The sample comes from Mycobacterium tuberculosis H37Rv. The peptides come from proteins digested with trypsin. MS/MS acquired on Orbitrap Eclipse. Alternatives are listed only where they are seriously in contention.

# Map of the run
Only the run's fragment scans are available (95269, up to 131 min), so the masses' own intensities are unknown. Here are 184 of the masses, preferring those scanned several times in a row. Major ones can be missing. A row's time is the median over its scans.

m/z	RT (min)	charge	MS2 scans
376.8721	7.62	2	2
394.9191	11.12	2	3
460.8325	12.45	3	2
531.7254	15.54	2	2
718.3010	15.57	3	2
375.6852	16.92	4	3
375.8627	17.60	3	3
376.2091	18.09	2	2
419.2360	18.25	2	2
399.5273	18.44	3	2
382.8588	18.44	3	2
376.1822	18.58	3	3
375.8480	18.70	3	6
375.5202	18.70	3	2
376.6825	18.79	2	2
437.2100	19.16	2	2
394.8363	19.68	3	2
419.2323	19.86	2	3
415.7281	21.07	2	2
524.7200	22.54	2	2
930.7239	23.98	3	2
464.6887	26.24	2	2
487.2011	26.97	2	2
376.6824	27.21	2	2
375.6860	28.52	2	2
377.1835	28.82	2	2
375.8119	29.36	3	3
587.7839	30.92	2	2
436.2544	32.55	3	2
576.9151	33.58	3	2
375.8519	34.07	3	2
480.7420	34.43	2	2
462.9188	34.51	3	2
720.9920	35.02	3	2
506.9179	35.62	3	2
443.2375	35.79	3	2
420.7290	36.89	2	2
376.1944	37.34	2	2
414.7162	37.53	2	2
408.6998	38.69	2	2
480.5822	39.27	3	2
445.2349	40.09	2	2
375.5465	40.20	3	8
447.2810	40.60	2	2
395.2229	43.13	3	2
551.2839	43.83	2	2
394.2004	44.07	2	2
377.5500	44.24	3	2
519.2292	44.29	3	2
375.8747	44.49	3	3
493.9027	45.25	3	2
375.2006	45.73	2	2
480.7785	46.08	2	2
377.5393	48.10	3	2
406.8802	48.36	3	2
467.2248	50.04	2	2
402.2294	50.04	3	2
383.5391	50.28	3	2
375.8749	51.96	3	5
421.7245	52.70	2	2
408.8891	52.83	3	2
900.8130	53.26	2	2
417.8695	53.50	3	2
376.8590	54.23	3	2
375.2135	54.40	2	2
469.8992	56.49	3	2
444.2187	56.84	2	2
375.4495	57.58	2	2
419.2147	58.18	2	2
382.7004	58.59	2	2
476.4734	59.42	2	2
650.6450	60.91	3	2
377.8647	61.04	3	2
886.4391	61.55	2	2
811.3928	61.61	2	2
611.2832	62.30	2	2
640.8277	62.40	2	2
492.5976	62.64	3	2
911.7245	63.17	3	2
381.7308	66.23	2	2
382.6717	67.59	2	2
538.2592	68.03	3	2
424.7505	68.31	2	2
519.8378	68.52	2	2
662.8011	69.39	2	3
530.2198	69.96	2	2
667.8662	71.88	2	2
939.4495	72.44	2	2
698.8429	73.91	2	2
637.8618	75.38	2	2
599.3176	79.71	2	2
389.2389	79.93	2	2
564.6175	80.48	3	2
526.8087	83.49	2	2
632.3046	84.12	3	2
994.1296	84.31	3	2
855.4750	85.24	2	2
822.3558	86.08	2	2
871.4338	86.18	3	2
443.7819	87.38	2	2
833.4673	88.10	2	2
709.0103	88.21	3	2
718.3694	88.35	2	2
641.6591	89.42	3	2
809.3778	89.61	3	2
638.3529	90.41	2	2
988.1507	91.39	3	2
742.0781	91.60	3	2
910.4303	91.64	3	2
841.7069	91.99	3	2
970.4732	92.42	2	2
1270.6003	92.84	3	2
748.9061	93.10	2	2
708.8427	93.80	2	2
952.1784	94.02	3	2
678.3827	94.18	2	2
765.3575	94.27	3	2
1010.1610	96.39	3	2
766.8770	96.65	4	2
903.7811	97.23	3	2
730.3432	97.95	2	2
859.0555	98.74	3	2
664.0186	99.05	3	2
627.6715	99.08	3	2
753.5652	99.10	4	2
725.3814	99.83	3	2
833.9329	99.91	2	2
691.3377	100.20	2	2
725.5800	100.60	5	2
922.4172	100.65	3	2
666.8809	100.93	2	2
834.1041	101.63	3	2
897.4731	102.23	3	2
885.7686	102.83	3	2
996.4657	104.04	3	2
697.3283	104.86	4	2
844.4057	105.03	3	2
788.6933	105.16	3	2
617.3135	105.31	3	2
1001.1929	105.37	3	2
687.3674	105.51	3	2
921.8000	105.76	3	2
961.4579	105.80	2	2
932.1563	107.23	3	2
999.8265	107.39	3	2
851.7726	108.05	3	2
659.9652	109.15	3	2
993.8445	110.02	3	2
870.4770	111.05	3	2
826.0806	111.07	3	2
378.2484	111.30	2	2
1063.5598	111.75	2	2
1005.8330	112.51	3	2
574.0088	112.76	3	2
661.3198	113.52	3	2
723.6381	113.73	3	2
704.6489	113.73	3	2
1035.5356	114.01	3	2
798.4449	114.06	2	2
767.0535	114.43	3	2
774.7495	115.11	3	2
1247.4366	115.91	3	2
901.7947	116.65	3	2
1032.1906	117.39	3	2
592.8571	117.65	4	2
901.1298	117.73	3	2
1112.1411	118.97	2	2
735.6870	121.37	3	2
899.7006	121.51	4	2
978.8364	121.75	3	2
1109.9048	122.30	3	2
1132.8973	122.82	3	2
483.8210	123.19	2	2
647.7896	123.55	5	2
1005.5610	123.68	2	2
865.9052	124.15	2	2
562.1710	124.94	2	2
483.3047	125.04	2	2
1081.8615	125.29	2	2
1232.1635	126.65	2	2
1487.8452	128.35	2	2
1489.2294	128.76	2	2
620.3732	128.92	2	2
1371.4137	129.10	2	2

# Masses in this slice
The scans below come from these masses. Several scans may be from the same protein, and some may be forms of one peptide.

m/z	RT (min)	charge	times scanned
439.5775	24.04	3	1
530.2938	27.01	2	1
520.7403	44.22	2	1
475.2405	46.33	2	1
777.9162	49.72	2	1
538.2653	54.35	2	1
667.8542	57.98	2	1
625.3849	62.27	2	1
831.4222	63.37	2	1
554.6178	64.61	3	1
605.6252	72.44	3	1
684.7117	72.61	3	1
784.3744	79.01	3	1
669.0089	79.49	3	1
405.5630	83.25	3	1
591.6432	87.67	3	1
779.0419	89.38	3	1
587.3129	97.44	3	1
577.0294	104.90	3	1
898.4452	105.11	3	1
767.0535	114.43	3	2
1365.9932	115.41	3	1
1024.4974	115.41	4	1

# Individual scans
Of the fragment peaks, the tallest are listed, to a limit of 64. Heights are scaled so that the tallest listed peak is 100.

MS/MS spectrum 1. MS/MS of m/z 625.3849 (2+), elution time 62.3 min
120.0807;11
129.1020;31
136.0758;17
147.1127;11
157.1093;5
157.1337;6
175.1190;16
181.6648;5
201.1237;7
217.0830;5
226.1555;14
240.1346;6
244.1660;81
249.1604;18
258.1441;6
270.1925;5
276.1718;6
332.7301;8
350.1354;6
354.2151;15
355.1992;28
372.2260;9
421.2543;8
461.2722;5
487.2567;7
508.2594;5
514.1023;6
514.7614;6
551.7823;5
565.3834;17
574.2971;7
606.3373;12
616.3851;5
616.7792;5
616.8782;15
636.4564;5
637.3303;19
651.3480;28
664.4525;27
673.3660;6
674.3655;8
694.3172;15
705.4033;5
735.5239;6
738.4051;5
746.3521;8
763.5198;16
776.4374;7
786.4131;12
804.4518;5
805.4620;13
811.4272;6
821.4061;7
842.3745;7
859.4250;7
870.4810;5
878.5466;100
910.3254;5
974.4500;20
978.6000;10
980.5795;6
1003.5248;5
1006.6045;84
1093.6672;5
Suggested sequence: RLPVVVVDQPK (99%)
Fragment annotation: 147.1127 y1 +K; 244.1660 y2 +P; 372.2260 y3 +Q; 487.2567 y4 +D; 980.5795 y9; 1093.6672 y10 +L; 270.1925 b2 +RL; 565.3834 b5 +PVV; 664.4525 b6 +V; 332.7301 b6²⁺; 763.5198 b7 +V; 878.5466 b8 +D; 1006.6045 b9 +Q; 129.1020 y1-H2O; 226.1555 y2-H2O; 354.2151 y3-H2O; 355.1992 y3-NH3; 636.4564 a6; 735.5239 a7; 616.3851 precursor-H2O²⁺; 616.8782 precursor-NH3²⁺

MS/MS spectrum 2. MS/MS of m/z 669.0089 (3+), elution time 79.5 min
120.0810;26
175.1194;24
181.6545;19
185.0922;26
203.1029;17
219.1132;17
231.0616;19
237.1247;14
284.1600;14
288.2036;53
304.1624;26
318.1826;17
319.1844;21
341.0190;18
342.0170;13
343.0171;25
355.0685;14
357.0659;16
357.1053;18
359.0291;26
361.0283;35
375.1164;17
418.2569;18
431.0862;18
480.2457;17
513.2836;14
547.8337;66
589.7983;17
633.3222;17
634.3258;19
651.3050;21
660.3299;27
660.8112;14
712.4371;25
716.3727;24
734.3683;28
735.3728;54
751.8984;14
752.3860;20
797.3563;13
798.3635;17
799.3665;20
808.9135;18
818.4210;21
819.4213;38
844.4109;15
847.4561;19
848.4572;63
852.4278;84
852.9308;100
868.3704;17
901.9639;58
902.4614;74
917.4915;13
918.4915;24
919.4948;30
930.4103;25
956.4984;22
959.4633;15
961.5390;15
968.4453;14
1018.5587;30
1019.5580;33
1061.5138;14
Suggested sequence: TTVSNAFNRPDQLSADLR (90%)
Fragment annotation: 175.1194 y1 +R; 288.2036 y2 +L; 716.3727 y12²⁺; 751.8984 y13²⁺ +A; 808.9135 y14²⁺ +N; 852.4278 y15²⁺ +S; 901.9639 y16²⁺ +V; 203.1029 b2 +TT; 634.3258 y11-NH3²⁺; 185.0922 b2-H2O; 284.1600 b3-H2O; 120.0810 immonium F; 852.9308 y15²⁺ iso1; 902.4614 y16²⁺ iso1

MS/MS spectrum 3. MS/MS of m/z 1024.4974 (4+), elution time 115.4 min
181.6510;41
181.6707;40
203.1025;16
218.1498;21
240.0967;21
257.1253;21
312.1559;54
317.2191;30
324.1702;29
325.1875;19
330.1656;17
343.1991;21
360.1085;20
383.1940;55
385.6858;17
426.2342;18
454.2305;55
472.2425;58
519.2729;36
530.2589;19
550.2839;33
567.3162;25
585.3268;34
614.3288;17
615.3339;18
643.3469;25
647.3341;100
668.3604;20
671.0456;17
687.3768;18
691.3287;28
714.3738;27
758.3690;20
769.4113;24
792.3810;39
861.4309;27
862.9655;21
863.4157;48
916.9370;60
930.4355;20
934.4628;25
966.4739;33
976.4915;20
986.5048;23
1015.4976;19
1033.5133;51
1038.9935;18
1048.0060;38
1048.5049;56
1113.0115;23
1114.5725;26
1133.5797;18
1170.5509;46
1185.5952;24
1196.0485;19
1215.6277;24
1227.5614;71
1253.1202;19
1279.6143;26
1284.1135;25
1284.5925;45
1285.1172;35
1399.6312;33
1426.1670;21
Suggested sequence: ESLAAITTAQQLATELDDEYVSTEHVM[Oxidation]VGLATGDSDVAK (99%)
Fragment annotation: 218.1498 y2 +AK; 317.2191 y3 +V; 519.2729 y5 +SD; 691.3287 y7 +GD; 792.3810 y8 +T; 863.4157 y9 +A; 976.4915 y10 +L; 1033.5133 y11 +G; 1279.6143 y13 +M[Oxidation]V; 758.3690 y15²⁺ +HV; 916.9370 y18²⁺ +STE; 966.4739 y19²⁺ +V; 1048.0060 y20²⁺ +Y; 1227.5614 y23²⁺ +DDE; 1284.1135 y24²⁺ +L; 330.1656 b3 +ESL; 472.2425 b5 +AA; 585.3268 b6 +I; 986.5048 b10; 1114.5725 b11 +Q; 1015.4976 y11-H2O; 1215.6277 y13-CH4SO; 1038.9935 y20-H2O²⁺; 1426.1670 y27-NH3²⁺; 312.1559 b3-H2O; 383.1940 b4-H2O; 454.2305 b5-H2O; 567.3162 b6-H2O; 668.3604 b7-H2O; 769.4113 b8-H2O; 203.1025 internal-TT; 257.1253 internal-QQ; 343.1991 internal-SLAA; 1048.5049 y20²⁺ iso1

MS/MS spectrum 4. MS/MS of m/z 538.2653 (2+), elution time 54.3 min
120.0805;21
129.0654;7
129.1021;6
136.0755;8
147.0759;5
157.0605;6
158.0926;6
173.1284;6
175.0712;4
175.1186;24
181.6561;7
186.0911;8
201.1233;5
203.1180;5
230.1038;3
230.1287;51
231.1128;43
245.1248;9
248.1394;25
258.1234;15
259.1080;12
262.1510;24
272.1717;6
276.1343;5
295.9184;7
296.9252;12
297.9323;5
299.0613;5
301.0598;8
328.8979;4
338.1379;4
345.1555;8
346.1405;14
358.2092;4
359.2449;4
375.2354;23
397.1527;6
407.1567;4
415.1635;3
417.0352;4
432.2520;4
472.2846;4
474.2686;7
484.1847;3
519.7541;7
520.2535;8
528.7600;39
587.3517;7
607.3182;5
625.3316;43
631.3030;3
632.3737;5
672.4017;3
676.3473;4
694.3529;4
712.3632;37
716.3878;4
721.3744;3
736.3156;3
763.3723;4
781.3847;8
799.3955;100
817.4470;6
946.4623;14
Suggested sequence: QFSSSYLSR isolated at M+1 (90%)
Fragment annotation: 175.1186 y1 +R; 262.1510 y2 +S; 375.2354 y3 +L; 625.3316 y5 +SY; 712.3632 y6 +S; 799.3955 y7 +S; 946.4623 y8 +F; 276.1343 b2 +QF; 158.0926 y1-NH3; 245.1248 y2-NH3; 358.2092 y3-NH3; 607.3182 y5-H2O; 694.3529 y6-H2O; 781.3847 y7-H2O; 258.1234 b2-H2O; 259.1080 b2-NH3; 345.1555 b3-H2O; 346.1405 b3-NH3; 248.1394 a2; 528.7600 precursor-H2O²⁺; 147.0759 internal-SS-CO; 157.0605 internal-SS-H2O; 173.1284 internal-LS-CO; 175.0712 internal-SS; 201.1233 internal-LS; 120.0805 immonium F; 136.0755 immonium Y

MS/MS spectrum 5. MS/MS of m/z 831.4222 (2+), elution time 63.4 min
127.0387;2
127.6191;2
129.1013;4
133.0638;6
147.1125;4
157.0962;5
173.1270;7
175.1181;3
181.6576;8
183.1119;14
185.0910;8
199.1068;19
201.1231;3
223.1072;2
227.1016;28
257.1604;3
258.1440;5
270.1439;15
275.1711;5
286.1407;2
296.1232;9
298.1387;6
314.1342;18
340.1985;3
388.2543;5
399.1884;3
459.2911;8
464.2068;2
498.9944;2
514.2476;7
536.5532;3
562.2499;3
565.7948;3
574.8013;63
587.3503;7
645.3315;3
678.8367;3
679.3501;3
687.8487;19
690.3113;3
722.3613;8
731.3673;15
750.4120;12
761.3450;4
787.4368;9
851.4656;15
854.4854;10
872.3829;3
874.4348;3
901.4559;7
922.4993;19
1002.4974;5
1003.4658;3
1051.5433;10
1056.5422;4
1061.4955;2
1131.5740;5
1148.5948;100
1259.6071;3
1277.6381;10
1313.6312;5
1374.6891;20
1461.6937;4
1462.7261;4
Suggested sequence: VTSPEPEATYQALQK (99%)
Fragment annotation: 147.1125 y1 +K; 275.1711 y2 +Q; 388.2543 y3 +L; 459.2911 y4 +A; 587.3503 y5 +Q; 750.4120 y6 +Y; 851.4656 y7 +T; 922.4993 y8 +A; 1051.5433 y9 +E; 1148.5948 y10 +P; 574.8013 y10²⁺; 1277.6381 y11 +E; 1374.6891 y12 +P; 687.8487 y12²⁺; 731.3673 y13²⁺ +S; 201.1231 b2 +VT; 514.2476 b5 +SPE; 129.1013 y1-H2O; 257.1604 y2-H2O; 258.1440 y2-NH3; 1131.5740 y10-NH3; 565.7948 y10-H2O²⁺; 678.8367 y12-H2O²⁺; 722.3613 y13-H2O²⁺; 183.1119 b2-H2O; 270.1439 b3-H2O; 173.1270 a2; 157.0962 internal-SP-CO; 185.0910 internal-SP; 199.1068 internal-PE-CO; 227.1016 internal-PE; 286.1407 internal-TSP; 296.1232 internal-SPE-H2O; 298.1387 internal-PEA; 314.1342 internal-SPE; 399.1884 internal-PEAT; 562.2499 internal-PEATY; 690.3113 internal-PEATYQ

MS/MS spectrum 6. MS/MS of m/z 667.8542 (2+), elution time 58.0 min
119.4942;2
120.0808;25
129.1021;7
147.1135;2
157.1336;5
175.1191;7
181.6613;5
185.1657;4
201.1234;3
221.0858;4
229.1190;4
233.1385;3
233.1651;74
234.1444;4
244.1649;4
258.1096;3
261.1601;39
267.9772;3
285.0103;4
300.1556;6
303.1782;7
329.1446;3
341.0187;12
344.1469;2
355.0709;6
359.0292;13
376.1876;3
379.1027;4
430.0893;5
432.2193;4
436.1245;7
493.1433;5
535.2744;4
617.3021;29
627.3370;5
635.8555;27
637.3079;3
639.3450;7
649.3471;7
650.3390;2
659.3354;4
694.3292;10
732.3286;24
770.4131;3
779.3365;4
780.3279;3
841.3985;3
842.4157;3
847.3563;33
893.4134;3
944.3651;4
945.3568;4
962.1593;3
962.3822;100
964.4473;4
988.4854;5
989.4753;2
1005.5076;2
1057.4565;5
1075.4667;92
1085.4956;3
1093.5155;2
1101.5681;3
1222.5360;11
Suggested sequence: RLEIEEM[Oxidation]ALSK (90%)
Fragment annotation: 147.1135 y1 +K; 234.1444 y2 +S; 770.4131 b6; 988.4854 b8 +M[Oxidation]A; 1101.5681 b9 +L; 129.1021 y1-H2O; 635.8555 precursor-CH4SO²⁺; 659.3354 precursor-NH3²⁺

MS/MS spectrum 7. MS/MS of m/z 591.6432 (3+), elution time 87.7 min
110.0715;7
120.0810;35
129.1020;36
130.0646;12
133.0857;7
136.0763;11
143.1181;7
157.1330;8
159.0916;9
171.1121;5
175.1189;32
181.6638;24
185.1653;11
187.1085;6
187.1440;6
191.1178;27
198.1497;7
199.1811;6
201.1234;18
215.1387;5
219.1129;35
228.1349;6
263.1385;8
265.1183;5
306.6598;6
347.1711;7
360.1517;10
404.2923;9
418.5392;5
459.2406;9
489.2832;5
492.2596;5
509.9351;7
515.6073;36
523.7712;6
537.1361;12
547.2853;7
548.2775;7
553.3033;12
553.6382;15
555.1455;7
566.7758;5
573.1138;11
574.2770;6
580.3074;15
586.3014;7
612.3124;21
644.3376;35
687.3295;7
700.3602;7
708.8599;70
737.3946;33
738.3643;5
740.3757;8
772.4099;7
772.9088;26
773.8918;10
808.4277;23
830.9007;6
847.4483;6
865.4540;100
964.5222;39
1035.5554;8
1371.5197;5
Suggested sequence: DLKEQLEALRGESER (99%)
Fragment annotation: 175.1189 y1 +R; 459.2406 y8²⁺; 523.7712 y9²⁺ +E; 580.3074 y10²⁺ +L; 644.3376 y11²⁺ +Q; 708.8599 y12²⁺ +E; 772.9088 y13²⁺ +K; 515.6073 y13³⁺; 553.3033 y14³⁺ +L; 201.1234 a2; 553.6382 y14³⁺ iso1

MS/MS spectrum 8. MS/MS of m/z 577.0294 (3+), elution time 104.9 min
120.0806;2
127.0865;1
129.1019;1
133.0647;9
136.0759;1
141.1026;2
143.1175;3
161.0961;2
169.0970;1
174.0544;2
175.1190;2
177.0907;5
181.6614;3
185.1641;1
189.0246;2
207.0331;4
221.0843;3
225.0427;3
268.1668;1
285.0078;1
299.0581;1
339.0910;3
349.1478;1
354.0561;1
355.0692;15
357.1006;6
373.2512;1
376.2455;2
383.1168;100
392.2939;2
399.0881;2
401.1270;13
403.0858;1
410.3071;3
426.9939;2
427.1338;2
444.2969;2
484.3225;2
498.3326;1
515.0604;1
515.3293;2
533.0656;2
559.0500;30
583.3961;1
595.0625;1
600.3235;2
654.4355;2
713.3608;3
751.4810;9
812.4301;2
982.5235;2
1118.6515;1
Suggested sequence: LTALVLPAAGAPAVVLPR (90%)
Fragment annotation: 175.1190 y1 +R; 484.3225 y4 +VLP; 583.3961 y5 +V; 654.4355 y6 +A; 751.4810 y7 +P; 376.2455 y7²⁺; 1118.6515 y12; 498.3326 b5; 268.1668 b3-H2O

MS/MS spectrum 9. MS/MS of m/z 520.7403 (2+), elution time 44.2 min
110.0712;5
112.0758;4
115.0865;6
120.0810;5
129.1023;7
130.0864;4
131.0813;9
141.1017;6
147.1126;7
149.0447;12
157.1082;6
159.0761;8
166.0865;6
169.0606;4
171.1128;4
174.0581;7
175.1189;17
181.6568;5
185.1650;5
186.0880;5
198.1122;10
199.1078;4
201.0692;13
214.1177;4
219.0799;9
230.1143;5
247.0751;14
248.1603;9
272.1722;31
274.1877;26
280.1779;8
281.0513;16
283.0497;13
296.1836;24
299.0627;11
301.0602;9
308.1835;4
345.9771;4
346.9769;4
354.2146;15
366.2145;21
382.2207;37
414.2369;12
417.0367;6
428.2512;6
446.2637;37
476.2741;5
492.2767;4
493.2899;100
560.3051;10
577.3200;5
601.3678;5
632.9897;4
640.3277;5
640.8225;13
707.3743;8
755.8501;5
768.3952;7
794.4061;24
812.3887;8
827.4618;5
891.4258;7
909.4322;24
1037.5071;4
Suggested sequence: MDSFNPTTK (99%)
Fragment annotation: 147.1126 y1 +K; 248.1603 y2 +T; 446.2637 y4 +PT; 560.3051 y5 +N; 707.3743 y6 +F; 794.4061 y7 +S; 909.4322 y8 +D; 247.0751 b2 +MD; 129.1023 y1-H2O; 130.0864 y1-NH3; 428.2512 y4-H2O; 891.4258 y8-H2O; 219.0799 a2; 120.0810 immonium F

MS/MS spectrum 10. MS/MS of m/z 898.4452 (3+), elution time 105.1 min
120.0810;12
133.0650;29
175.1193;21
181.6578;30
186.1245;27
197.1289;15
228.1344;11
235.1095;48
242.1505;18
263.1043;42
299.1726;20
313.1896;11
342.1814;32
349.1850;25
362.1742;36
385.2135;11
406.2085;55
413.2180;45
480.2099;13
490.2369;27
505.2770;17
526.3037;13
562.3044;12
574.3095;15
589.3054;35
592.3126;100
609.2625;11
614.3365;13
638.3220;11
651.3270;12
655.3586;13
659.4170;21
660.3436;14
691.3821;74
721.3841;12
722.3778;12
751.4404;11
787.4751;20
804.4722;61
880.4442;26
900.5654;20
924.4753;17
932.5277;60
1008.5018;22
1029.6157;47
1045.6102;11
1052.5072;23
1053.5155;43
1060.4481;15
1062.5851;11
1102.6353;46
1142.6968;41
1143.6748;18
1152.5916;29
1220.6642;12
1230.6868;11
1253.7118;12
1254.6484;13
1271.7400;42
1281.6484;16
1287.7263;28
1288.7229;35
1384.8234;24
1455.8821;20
Suggested sequence: DFVAGVAQSC[Carbamidomethyl]EELGQGLQLVSVGSSR (99%)
Fragment annotation: 175.1193 y1 +R; 349.1850 y3 +SS; 406.2085 y4 +G; 505.2770 y5 +V; 592.3126 y6 +S; 691.3821 y7 +V; 804.4722 y8 +L; 932.5277 y9 +Q; 1045.6102 y10 +L; 1102.6353 y11 +G; 1230.6868 y12 +Q; 1287.7263 y13 +G; 263.1043 b2 +DF; 362.1742 b3 +V; 490.2369 b5 +AG; 589.3054 b6 +V; 660.3436 b7 +A; 574.3095 y6-H2O; 1008.5018 y19-H2O²⁺; 235.1095 a2; 299.1726 internal-VAQ; 120.0810 immonium F; 1288.7229 y13 iso1
Looks chimeric with: NVQALEIELQSQLALK [z=2] - 342.1814 b3; 413.2180 b4; 526.3037 b5; 659.4170 y6; 787.4751 y7; 900.5654 y8; 1142.6968 y10; 1271.7400 y11; 1384.8234 y12

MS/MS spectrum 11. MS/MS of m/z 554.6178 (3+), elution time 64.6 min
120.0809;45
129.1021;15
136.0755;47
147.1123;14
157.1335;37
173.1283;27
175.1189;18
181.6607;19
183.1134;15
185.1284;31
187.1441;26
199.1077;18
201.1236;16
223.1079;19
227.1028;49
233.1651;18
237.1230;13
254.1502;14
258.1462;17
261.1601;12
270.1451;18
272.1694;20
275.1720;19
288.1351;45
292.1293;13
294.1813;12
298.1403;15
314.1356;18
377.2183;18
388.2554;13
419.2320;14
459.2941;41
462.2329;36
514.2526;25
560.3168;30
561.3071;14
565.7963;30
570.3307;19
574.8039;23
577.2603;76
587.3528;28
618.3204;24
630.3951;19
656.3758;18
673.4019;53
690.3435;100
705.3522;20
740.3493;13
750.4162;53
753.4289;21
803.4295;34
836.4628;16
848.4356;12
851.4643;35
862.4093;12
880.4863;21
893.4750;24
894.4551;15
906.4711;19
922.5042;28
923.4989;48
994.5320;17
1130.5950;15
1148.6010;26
Same neutral mass as scan 5, in a different charge state. Recurring here: scan 5's y3, y4, y5, y6, y7, y8, y10 and y10²⁺.
Suggested sequence: VTSPEPEATYQALQK (99%)
Fragment annotation: 147.1123 y1 +K; 275.1720 y2 +Q; 388.2554 y3 +L; 459.2941 y4 +A; 587.3528 y5 +Q; 294.1813 y5²⁺; 750.4162 y6 +Y; 851.4643 y7 +T; 922.5042 y8 +A; 1148.6010 y10 +PE; 574.8039 y10²⁺; 201.1236 b2 +VT; 514.2526 b5 +SPE; 740.3493 b7 +PE; 129.1021 y1-H2O; 258.1462 y2-NH3; 570.3307 y5-NH3; 1130.5950 y10-H2O; 565.7963 y10-H2O²⁺; 183.1134 b2-H2O; 270.1451 b3-H2O; 173.1283 a2; 298.1403 internal-PEA; 314.1356 internal-SPE; 136.0755 immonium Y

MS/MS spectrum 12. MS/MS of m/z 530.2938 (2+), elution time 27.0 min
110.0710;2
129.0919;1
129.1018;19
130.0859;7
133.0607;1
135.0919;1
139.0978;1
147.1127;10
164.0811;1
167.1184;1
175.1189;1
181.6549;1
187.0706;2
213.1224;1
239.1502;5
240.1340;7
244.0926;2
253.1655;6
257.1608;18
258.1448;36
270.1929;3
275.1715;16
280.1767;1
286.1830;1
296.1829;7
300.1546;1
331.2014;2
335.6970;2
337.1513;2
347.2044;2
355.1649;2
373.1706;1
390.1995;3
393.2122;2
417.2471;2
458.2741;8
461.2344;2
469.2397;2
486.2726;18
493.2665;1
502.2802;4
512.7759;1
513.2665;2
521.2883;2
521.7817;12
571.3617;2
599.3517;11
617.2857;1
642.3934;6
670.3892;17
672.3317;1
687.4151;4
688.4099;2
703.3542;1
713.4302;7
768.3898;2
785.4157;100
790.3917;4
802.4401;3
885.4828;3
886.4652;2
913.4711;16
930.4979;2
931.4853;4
Suggested sequence: LRSELADQK (99%)
Fragment annotation: 147.1127 y1 +K; 275.1715 y2 +Q; 390.1995 y3 +D; 461.2344 y4 +A; 703.3542 y6 +EL; 790.3917 y7 +S; 270.1929 b2 +LR; 486.2726 b4 +SE; 599.3517 b5 +L; 670.3892 b6 +A; 335.6970 b6²⁺; 785.4157 b7 +D; 393.2122 b7²⁺; 913.4711 b8 +Q; 129.1018 y1-H2O; 130.0859 y1-NH3; 257.1608 y2-H2O; 258.1448 y2-NH3; 373.1706 y3-NH3; 253.1655 b2-NH3; 469.2397 b4-NH3; 768.3898 b7-NH3; 458.2741 a4; 642.3934 a6; 885.4828 a8; 521.2883 precursor-H2O²⁺; 521.7817 precursor-NH3²⁺; 187.0706 internal-AD; 244.0926 internal-DQ; 300.1546 internal-LAD

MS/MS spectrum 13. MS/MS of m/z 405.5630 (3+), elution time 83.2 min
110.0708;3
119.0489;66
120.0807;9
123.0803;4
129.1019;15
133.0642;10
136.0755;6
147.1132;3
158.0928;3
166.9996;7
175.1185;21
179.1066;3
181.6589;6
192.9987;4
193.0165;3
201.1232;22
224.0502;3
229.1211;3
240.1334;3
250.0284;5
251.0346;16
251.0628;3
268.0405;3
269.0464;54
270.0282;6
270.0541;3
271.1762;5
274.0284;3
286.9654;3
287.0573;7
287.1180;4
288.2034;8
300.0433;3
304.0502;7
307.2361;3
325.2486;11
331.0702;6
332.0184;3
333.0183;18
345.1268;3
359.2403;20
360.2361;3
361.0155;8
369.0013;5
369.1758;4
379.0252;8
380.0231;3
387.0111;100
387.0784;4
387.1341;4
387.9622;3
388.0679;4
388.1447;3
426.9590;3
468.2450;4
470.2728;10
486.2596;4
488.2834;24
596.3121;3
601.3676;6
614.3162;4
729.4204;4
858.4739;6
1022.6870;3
Suggested sequence: DLKEQLEALR (99%)
Fragment annotation: 175.1185 y1 +R; 288.2034 y2 +L; 359.2403 y3 +A; 488.2834 y4 +E; 601.3676 y5 +L; 729.4204 y6 +Q; 858.4739 y7 +E; 229.1211 b2 +DL; 486.2596 b4 +KE; 614.3162 b5 +Q; 158.0928 y1-NH3; 271.1762 y2-NH3; 470.2728 y4-H2O; 468.2450 b4-H2O; 596.3121 b5-H2O; 201.1232 a2

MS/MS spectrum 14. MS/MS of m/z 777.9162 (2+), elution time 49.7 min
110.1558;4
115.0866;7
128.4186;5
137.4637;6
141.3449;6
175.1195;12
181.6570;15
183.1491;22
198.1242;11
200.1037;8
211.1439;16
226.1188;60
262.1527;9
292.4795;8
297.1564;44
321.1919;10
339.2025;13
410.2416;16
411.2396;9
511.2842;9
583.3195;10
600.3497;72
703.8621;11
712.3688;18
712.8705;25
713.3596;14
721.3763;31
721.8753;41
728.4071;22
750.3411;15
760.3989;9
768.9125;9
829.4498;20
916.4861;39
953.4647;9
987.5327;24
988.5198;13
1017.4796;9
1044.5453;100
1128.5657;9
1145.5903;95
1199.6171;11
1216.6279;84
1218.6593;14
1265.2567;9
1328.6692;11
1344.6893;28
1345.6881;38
Suggested sequence: LPQATGASTQPQLSR (99%)
Fragment annotation: 175.1195 y1 +R; 262.1527 y2 +S; 600.3497 y5 +PQL; 728.4071 y6 +Q; 829.4498 y7 +T; 916.4861 y8 +S; 987.5327 y9 +A; 1044.5453 y10 +G; 1145.5903 y11 +T; 1216.6279 y12 +A; 1344.6893 y13 +Q; 721.3763 y14²⁺ +P; 211.1439 b2 +LP; 339.2025 b3 +Q; 410.2416 b4 +A; 511.2842 b5 +T; 583.3195 y5-NH3; 1128.5657 y11-NH3; 1199.6171 y12-NH3; 712.3688 y14-H2O²⁺; 712.8705 y14-NH3²⁺; 321.1919 b3-H2O; 183.1491 a2; 768.9125 precursor-H2O²⁺; 198.1242 internal-PQ-CO; 200.1037 internal-QA; 226.1188 internal-PQ; 297.1564 internal-PQA; 721.8753 y14²⁺ iso1; 1345.6881 y13 iso1

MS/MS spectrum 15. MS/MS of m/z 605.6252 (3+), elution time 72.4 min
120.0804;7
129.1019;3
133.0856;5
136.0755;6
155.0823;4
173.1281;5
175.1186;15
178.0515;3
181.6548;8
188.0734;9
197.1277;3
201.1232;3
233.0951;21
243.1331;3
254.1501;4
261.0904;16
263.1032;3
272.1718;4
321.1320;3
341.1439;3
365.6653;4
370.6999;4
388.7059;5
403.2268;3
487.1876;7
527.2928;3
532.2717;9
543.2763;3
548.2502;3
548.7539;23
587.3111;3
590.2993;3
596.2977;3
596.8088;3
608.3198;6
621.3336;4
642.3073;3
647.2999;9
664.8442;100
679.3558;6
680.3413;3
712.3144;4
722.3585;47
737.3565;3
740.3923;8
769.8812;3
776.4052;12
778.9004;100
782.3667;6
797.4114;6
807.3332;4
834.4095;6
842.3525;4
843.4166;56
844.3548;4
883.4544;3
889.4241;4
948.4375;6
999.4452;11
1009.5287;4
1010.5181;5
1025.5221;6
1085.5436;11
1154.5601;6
Suggested sequence: M[Oxidation]E[Dehydrated]IDSRPVEIDEVER (90%)
Fragment annotation: 175.1186 y1 +R; 403.2268 y3 +VE; 532.2717 y4 +E; 647.2999 y5 +D; 889.4241 y7 +EI; 1085.5436 y9 +PV; 543.2763 y9²⁺; 621.3336 y10²⁺ +R; 664.8442 y11²⁺ +S; 722.3585 y12²⁺ +D; 778.9004 y13²⁺ +I; 834.4095 y14²⁺ +E[Dehydrated]; 487.1876 b4; 365.6653 b6²⁺ +SR; 642.3073 b11²⁺; 769.8812 y13-H2O²⁺; 712.3144 b6-H2O; 197.1277 internal-PV; 243.1331 internal-EI

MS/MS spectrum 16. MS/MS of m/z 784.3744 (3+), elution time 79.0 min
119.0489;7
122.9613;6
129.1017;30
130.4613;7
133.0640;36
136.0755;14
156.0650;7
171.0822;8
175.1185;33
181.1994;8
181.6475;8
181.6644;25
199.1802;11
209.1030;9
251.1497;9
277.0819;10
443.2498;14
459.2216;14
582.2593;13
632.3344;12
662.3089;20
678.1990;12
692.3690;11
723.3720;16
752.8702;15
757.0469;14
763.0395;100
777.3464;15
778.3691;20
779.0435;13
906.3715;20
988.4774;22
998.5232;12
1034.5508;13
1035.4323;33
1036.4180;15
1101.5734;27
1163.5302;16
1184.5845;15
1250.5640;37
Compared with scan 6, the neutral mass is about 1016.41 Da heavier. Recurring here: scan 6's b8 and b9. Shifted by that mass: that scan's y1 to 1163.5302 (y10 here), y2 to 1250.5640 (y11 here).
Suggested sequence: RLEIEEM[Oxidation]ALSKEEDEASAER (90%)
Fragment annotation: 175.1185 y1 +R; 662.3089 y6; 777.3464 y7 +D; 906.3715 y8 +E; 1035.4323 y9 +E; 1163.5302 y10 +K; 582.2593 y10²⁺; 1250.5640 y11 +S; 459.2216 b7²⁺; 988.4774 b8 +A; 1101.5734 b9 +L; 723.3720 b12²⁺ +SKE; 763.0395 precursor-CH4SO³⁺; 778.3691 precursor-H2O³⁺

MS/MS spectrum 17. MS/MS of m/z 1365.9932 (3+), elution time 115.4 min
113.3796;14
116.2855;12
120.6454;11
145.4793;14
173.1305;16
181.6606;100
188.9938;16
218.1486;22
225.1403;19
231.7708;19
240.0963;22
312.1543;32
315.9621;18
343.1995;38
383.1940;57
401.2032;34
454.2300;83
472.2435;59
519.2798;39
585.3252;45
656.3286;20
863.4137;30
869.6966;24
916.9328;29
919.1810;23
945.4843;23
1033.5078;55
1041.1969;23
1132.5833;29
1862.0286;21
Suggested sequence: ESLAAITTAQQLATELDDEYVSTEHVM[Oxidation]VGLATGDSDVAK isolated at M+1 (60%)
Fragment annotation: 218.1486 y2 +AK; 519.2798 y5 +SDV; 863.4137 y9; 1033.5078 y11 +GL; 1132.5833 y12 +V; 916.9328 y18²⁺; 401.2032 b4; 472.2435 b5 +A; 585.3252 b6 +I; 312.1543 b3-H2O; 383.1940 b4-H2O; 454.2300 b5-H2O; 343.1995 internal-SLAA

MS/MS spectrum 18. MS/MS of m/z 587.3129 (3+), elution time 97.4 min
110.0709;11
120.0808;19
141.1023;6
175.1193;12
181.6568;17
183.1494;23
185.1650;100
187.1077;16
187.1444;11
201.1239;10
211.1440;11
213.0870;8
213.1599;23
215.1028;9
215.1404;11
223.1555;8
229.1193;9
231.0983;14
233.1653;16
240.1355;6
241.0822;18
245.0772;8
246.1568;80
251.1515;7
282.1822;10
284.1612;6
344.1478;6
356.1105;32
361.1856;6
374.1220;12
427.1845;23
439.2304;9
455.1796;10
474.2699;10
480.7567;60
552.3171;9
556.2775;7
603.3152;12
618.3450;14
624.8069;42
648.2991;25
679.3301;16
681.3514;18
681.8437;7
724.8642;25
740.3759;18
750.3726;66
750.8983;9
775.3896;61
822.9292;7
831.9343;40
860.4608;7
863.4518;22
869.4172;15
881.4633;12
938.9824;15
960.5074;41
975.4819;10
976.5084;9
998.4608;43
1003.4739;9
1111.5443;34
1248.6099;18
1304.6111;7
Suggested sequence: FLPDKAIDLVDEAASR (90%)
Fragment annotation: 175.1193 y1 +R; 648.2991 y6; 860.4608 y8 +LV; 975.4819 y9 +D; 233.1653 a2; 120.0808 immonium F
Looks chimeric with: LVEEDVLTSIHIEEHEIDAR [z=4] - 213.1599 b2; 246.1568 y2; 361.1856 y3; 474.2699 y4; 869.4172 y7; 1111.5443 y9

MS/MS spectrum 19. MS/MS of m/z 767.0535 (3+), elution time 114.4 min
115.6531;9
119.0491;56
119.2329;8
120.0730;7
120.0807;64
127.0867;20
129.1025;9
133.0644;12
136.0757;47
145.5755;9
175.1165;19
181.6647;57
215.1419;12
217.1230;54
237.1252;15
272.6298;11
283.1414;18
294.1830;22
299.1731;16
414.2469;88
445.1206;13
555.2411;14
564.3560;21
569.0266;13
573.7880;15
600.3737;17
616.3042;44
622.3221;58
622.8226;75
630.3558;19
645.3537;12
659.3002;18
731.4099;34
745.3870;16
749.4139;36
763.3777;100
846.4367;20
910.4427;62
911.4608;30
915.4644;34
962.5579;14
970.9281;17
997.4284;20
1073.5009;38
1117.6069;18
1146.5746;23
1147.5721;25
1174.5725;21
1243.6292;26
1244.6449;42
Suggested sequence: AGAVGLVM[Oxidation]AEPLTYFFSDPAAR (90%)
Fragment annotation: 175.1165 y1 +R; 414.2469 y4 +PAA; 616.3042 y6 +SD; 763.3777 y7 +F; 910.4427 y8 +F; 1073.5009 y9 +Y; 1174.5725 y10 +T; 299.1731 b4; 915.4644 b10; 622.3221 internal-PLTYF; 120.0807 immonium F; 136.0757 immonium Y

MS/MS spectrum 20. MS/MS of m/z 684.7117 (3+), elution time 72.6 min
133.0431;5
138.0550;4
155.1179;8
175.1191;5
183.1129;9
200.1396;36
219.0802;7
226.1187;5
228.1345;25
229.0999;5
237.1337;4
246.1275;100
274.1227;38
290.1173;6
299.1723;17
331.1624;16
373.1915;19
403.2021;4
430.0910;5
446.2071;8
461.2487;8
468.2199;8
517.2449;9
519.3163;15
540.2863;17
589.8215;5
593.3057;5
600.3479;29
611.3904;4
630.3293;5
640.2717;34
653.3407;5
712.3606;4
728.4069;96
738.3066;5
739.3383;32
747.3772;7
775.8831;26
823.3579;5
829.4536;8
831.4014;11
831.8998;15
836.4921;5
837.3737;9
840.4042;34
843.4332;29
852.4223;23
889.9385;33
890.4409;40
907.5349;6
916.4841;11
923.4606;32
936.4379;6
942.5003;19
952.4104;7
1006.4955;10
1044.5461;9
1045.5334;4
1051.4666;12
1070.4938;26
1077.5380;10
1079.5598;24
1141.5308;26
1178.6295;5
Compared with scan 14, the neutral mass is about 497.30 Da heavier. The peaks in common include that scan's y1, y5, y6, y7, y8 and y10. Moved by the same mass: that scan's b3 to 836.4921 (b7 here), b4 to 907.5349 (b8 here).
Suggested sequence: LLDRLPQATGASTQPQLSR (99%)
Fragment annotation: 175.1191 y1 +R; 600.3479 y5; 728.4069 y6 +Q; 829.4536 y7 +T; 916.4841 y8 +S; 1044.5461 y10 +GA; 611.3904 b5; 836.4921 b7 +PQ; 907.5349 b8 +A; 712.3606 y14-H2O²⁺
Looks chimeric with: NLAM[Oxidation]ALVGDHPGAS [z=2] - 228.1345 b2; 299.1723 b3; 331.1624 y4; 446.2071 b4; 468.2199 y5; 517.2449 b5; 630.3293 b6; 640.2717 y7; 739.3383 y8; 852.4223 y9; 923.4606 y10; 1070.4938 y11; 1141.5308 y12

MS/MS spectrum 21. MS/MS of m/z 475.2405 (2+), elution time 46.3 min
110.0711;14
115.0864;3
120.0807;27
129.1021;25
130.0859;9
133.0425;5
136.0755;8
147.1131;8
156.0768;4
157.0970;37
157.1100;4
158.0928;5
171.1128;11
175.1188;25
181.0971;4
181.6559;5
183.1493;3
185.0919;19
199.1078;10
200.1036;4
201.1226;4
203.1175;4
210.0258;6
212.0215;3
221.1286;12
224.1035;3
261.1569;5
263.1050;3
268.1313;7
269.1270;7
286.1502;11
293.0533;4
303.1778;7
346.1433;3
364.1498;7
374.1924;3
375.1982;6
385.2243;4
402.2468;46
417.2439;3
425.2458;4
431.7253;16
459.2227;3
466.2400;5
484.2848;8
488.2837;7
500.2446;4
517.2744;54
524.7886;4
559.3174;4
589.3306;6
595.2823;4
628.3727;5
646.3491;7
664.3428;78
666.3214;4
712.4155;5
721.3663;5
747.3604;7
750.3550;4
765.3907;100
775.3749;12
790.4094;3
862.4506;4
Suggested sequence: SPTFDVQR (99%)
Fragment annotation: 175.1188 y1 +R; 303.1778 y2 +Q; 402.2468 y3 +V; 517.2744 y4 +D; 664.3428 y5 +F; 765.3907 y6 +T; 862.4506 y7 +P; 431.7253 y7²⁺; 185.0919 b2 +SP; 157.1100 y1-H2O; 158.0928 y1-NH3; 286.1502 y2-NH3; 385.2243 y3-NH3; 500.2446 y4-NH3; 374.1924 y6-H2O²⁺; 268.1313 b3-H2O; 157.0970 a2; 466.2400 precursor-H2O²⁺; 171.1128 internal-PT-CO; 181.0971 internal-PT-H2O; 199.1078 internal-PT; 263.1050 internal-FD; 346.1433 internal-TFD-H2O; 364.1498 internal-TFD; 120.0807 immonium F

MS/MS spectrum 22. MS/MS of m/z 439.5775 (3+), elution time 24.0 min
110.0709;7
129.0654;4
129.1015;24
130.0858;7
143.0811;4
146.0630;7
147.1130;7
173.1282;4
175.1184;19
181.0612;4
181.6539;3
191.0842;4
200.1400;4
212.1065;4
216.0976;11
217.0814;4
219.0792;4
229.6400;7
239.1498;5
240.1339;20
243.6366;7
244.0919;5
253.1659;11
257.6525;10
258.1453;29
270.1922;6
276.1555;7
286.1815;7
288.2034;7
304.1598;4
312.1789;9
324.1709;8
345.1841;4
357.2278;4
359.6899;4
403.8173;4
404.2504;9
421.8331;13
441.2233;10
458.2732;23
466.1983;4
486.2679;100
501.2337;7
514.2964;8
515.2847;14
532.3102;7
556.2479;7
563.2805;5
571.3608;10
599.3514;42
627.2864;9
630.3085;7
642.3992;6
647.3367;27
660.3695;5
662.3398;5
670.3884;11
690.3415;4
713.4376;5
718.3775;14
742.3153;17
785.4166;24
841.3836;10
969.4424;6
Relative to scan 12, this peptide measures about 257.14 Da heavier. The peaks in common include that scan's b2, b4, b5, b6, b7 and y1. Shifted by that mass: that scan's y2 to 532.3102 (y4 here), y3 to 647.3367 (y5 here), y4 to 718.3775 (y6 here).
Suggested sequence: LRSELADQKEK (99%)
Fragment annotation: 147.1130 y1 +K; 276.1555 y2 +E; 404.2504 y3 +K; 532.3102 y4 +Q; 647.3367 y5 +D; 324.1709 y5²⁺; 718.3775 y6 +A; 359.6899 y6²⁺; 270.1922 b2 +LR; 357.2278 b3 +S; 486.2679 b4 +E; 243.6366 b4²⁺; 599.3514 b5 +L; 670.3884 b6 +A; 785.4166 b7 +D; 129.1015 y1-H2O; 130.0858 y1-NH3; 258.1453 y2-H2O; 514.2964 y4-H2O; 515.2847 y4-NH3; 257.6525 y4-H2O²⁺; 630.3085 y5-NH3; 253.1659 b2-NH3; 458.2732 a4; 571.3608 a5; 216.0976 internal-DQ-CO; 217.0814 internal-SE; 244.0919 internal-DQ; 501.2337 internal-DQKE
Looks chimeric with: MSQQVDADEHR [z=3] - 175.1184 y1; 219.0792 b2; 312.1789 y2; 441.2233 y3; 556.2479 y4; 627.2864 y5; 742.3153 y6; 841.3836 y7; 969.4424 y8

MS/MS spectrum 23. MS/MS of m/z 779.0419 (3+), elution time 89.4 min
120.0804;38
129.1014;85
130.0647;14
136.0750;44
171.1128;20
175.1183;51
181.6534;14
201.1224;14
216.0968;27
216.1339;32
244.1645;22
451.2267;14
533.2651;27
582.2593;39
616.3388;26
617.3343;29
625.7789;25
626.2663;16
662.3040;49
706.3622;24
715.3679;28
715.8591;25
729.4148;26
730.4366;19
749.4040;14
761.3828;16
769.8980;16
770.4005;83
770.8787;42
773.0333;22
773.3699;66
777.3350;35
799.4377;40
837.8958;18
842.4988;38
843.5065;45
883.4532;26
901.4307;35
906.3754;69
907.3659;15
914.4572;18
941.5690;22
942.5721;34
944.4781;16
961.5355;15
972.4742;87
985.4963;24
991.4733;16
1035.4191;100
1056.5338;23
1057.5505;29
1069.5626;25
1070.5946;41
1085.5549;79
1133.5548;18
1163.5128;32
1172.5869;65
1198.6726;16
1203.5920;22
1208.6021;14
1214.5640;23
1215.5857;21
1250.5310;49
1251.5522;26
Relative to scan 16, this peptide measures about 16.00 Da lighter. The peaks in common include scan 16's y1, y6, y7, y8, y9, y10 and y10²⁺. Shifted by that mass, divided by the ion's charge: scan 16's b7²⁺ to 451.2267, b8 to 972.4742, b9 to 1085.5549, b12²⁺ to 715.3679.
Suggested sequence: RLEIEEMALSKEEDEASAER (99%)
Fragment annotation: 175.1183 y1 +R; 533.2651 y5; 662.3040 y6 +E; 777.3350 y7 +D; 906.3754 y8 +E; 1035.4191 y9 +E; 1163.5128 y10 +K; 582.2593 y10²⁺; 1250.5310 y11 +S; 625.7789 y11²⁺; 770.4005 b6; 901.4307 b7 +M; 451.2267 b7²⁺; 972.4742 b8 +A; 1085.5549 b9 +L; 1172.5869 b10 +S; 715.3679 b12²⁺ +KE; 706.3622 b12-H2O²⁺; 770.8787 b13-H2O²⁺; 944.4781 a8; 773.0333 precursor-H2O³⁺; 773.3699 precursor-NH3³⁺; 201.1224 internal-LS; 216.1339 internal-SK

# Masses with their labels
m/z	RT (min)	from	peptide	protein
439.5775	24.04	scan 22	LRSELADQKEK	clpB
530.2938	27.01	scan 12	LRSELADQK	clpB
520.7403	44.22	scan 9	MDSFNPTTK	clpB
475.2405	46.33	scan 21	SPTFDVQR	Rv3575c
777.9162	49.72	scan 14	LPQATGASTQPQLSR	clpB
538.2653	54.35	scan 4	QFSSSYLSR isolated at M+1	KRT9 of Homo sapiens (or a close relative), a contaminant
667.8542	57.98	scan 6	RLEIEEM[Oxidation]ALSK	clpB
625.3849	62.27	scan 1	RLPVVVVDQPK	Rv3575c
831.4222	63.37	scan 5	VTSPEPEATYQALQK	clpB
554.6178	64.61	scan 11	VTSPEPEATYQALQK	clpB
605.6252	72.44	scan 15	M[Oxidation]E[Dehydrated]IDSRPVEIDEVER	clpB
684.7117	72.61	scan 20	LLDRLPQATGASTQPQLSR	clpB
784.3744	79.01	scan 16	RLEIEEM[Oxidation]ALSKEEDEASAER	clpB
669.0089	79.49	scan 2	TTVSNAFNRPDQLSADLR	Rv3575c
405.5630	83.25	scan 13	DLKEQLEALR	clpB
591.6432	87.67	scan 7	DLKEQLEALRGESER	clpB
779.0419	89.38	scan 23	RLEIEEMALSKEEDEASAER	clpB
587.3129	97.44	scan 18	FLPDKAIDLVDEAASR	clpB
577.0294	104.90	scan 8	LTALVLPAAGAPAVVLPR	pepE
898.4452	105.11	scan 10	DFVAGVAQSC[Carbamidomethyl]EELGQGLQLVSVGSSR	Rv3575c
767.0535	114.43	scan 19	AGAVGLVM[Oxidation]AEPLTYFFSDPAAR	Rv3575c
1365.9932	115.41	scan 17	ESLAAITTAQQLATELDDEYVSTEHVM[Oxidation]VGLATGDSDVAK isolated at M+1 (uncertain)	clpB, if the peptide is right
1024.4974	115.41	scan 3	ESLAAITTAQQLATELDDEYVSTEHVM[Oxidation]VGLATGDSDVAK	clpB

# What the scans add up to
- Scans 1, 2, 10, 19 and 21: 5 peptides of HTH-type transcriptional regulator Rv3575c (Rv3575c, P96857). These scans cover residues 23-40, 67-114, 150-160 and 214-221 of its 359 residues.
- Scans 3, 5, 6, 7, 9, 11, 12, 13, 14, 15, 16, 18, 20, 22 and 23: 13 peptides of Chaperone protein ClpB (clpB, P9WPD1). These scans cover residues 1-9, 67-124, 149-163, 386-401, 404-418, 422-441, 445-455 and 475-489 of its 848 residues. Scan 17 may belong here too.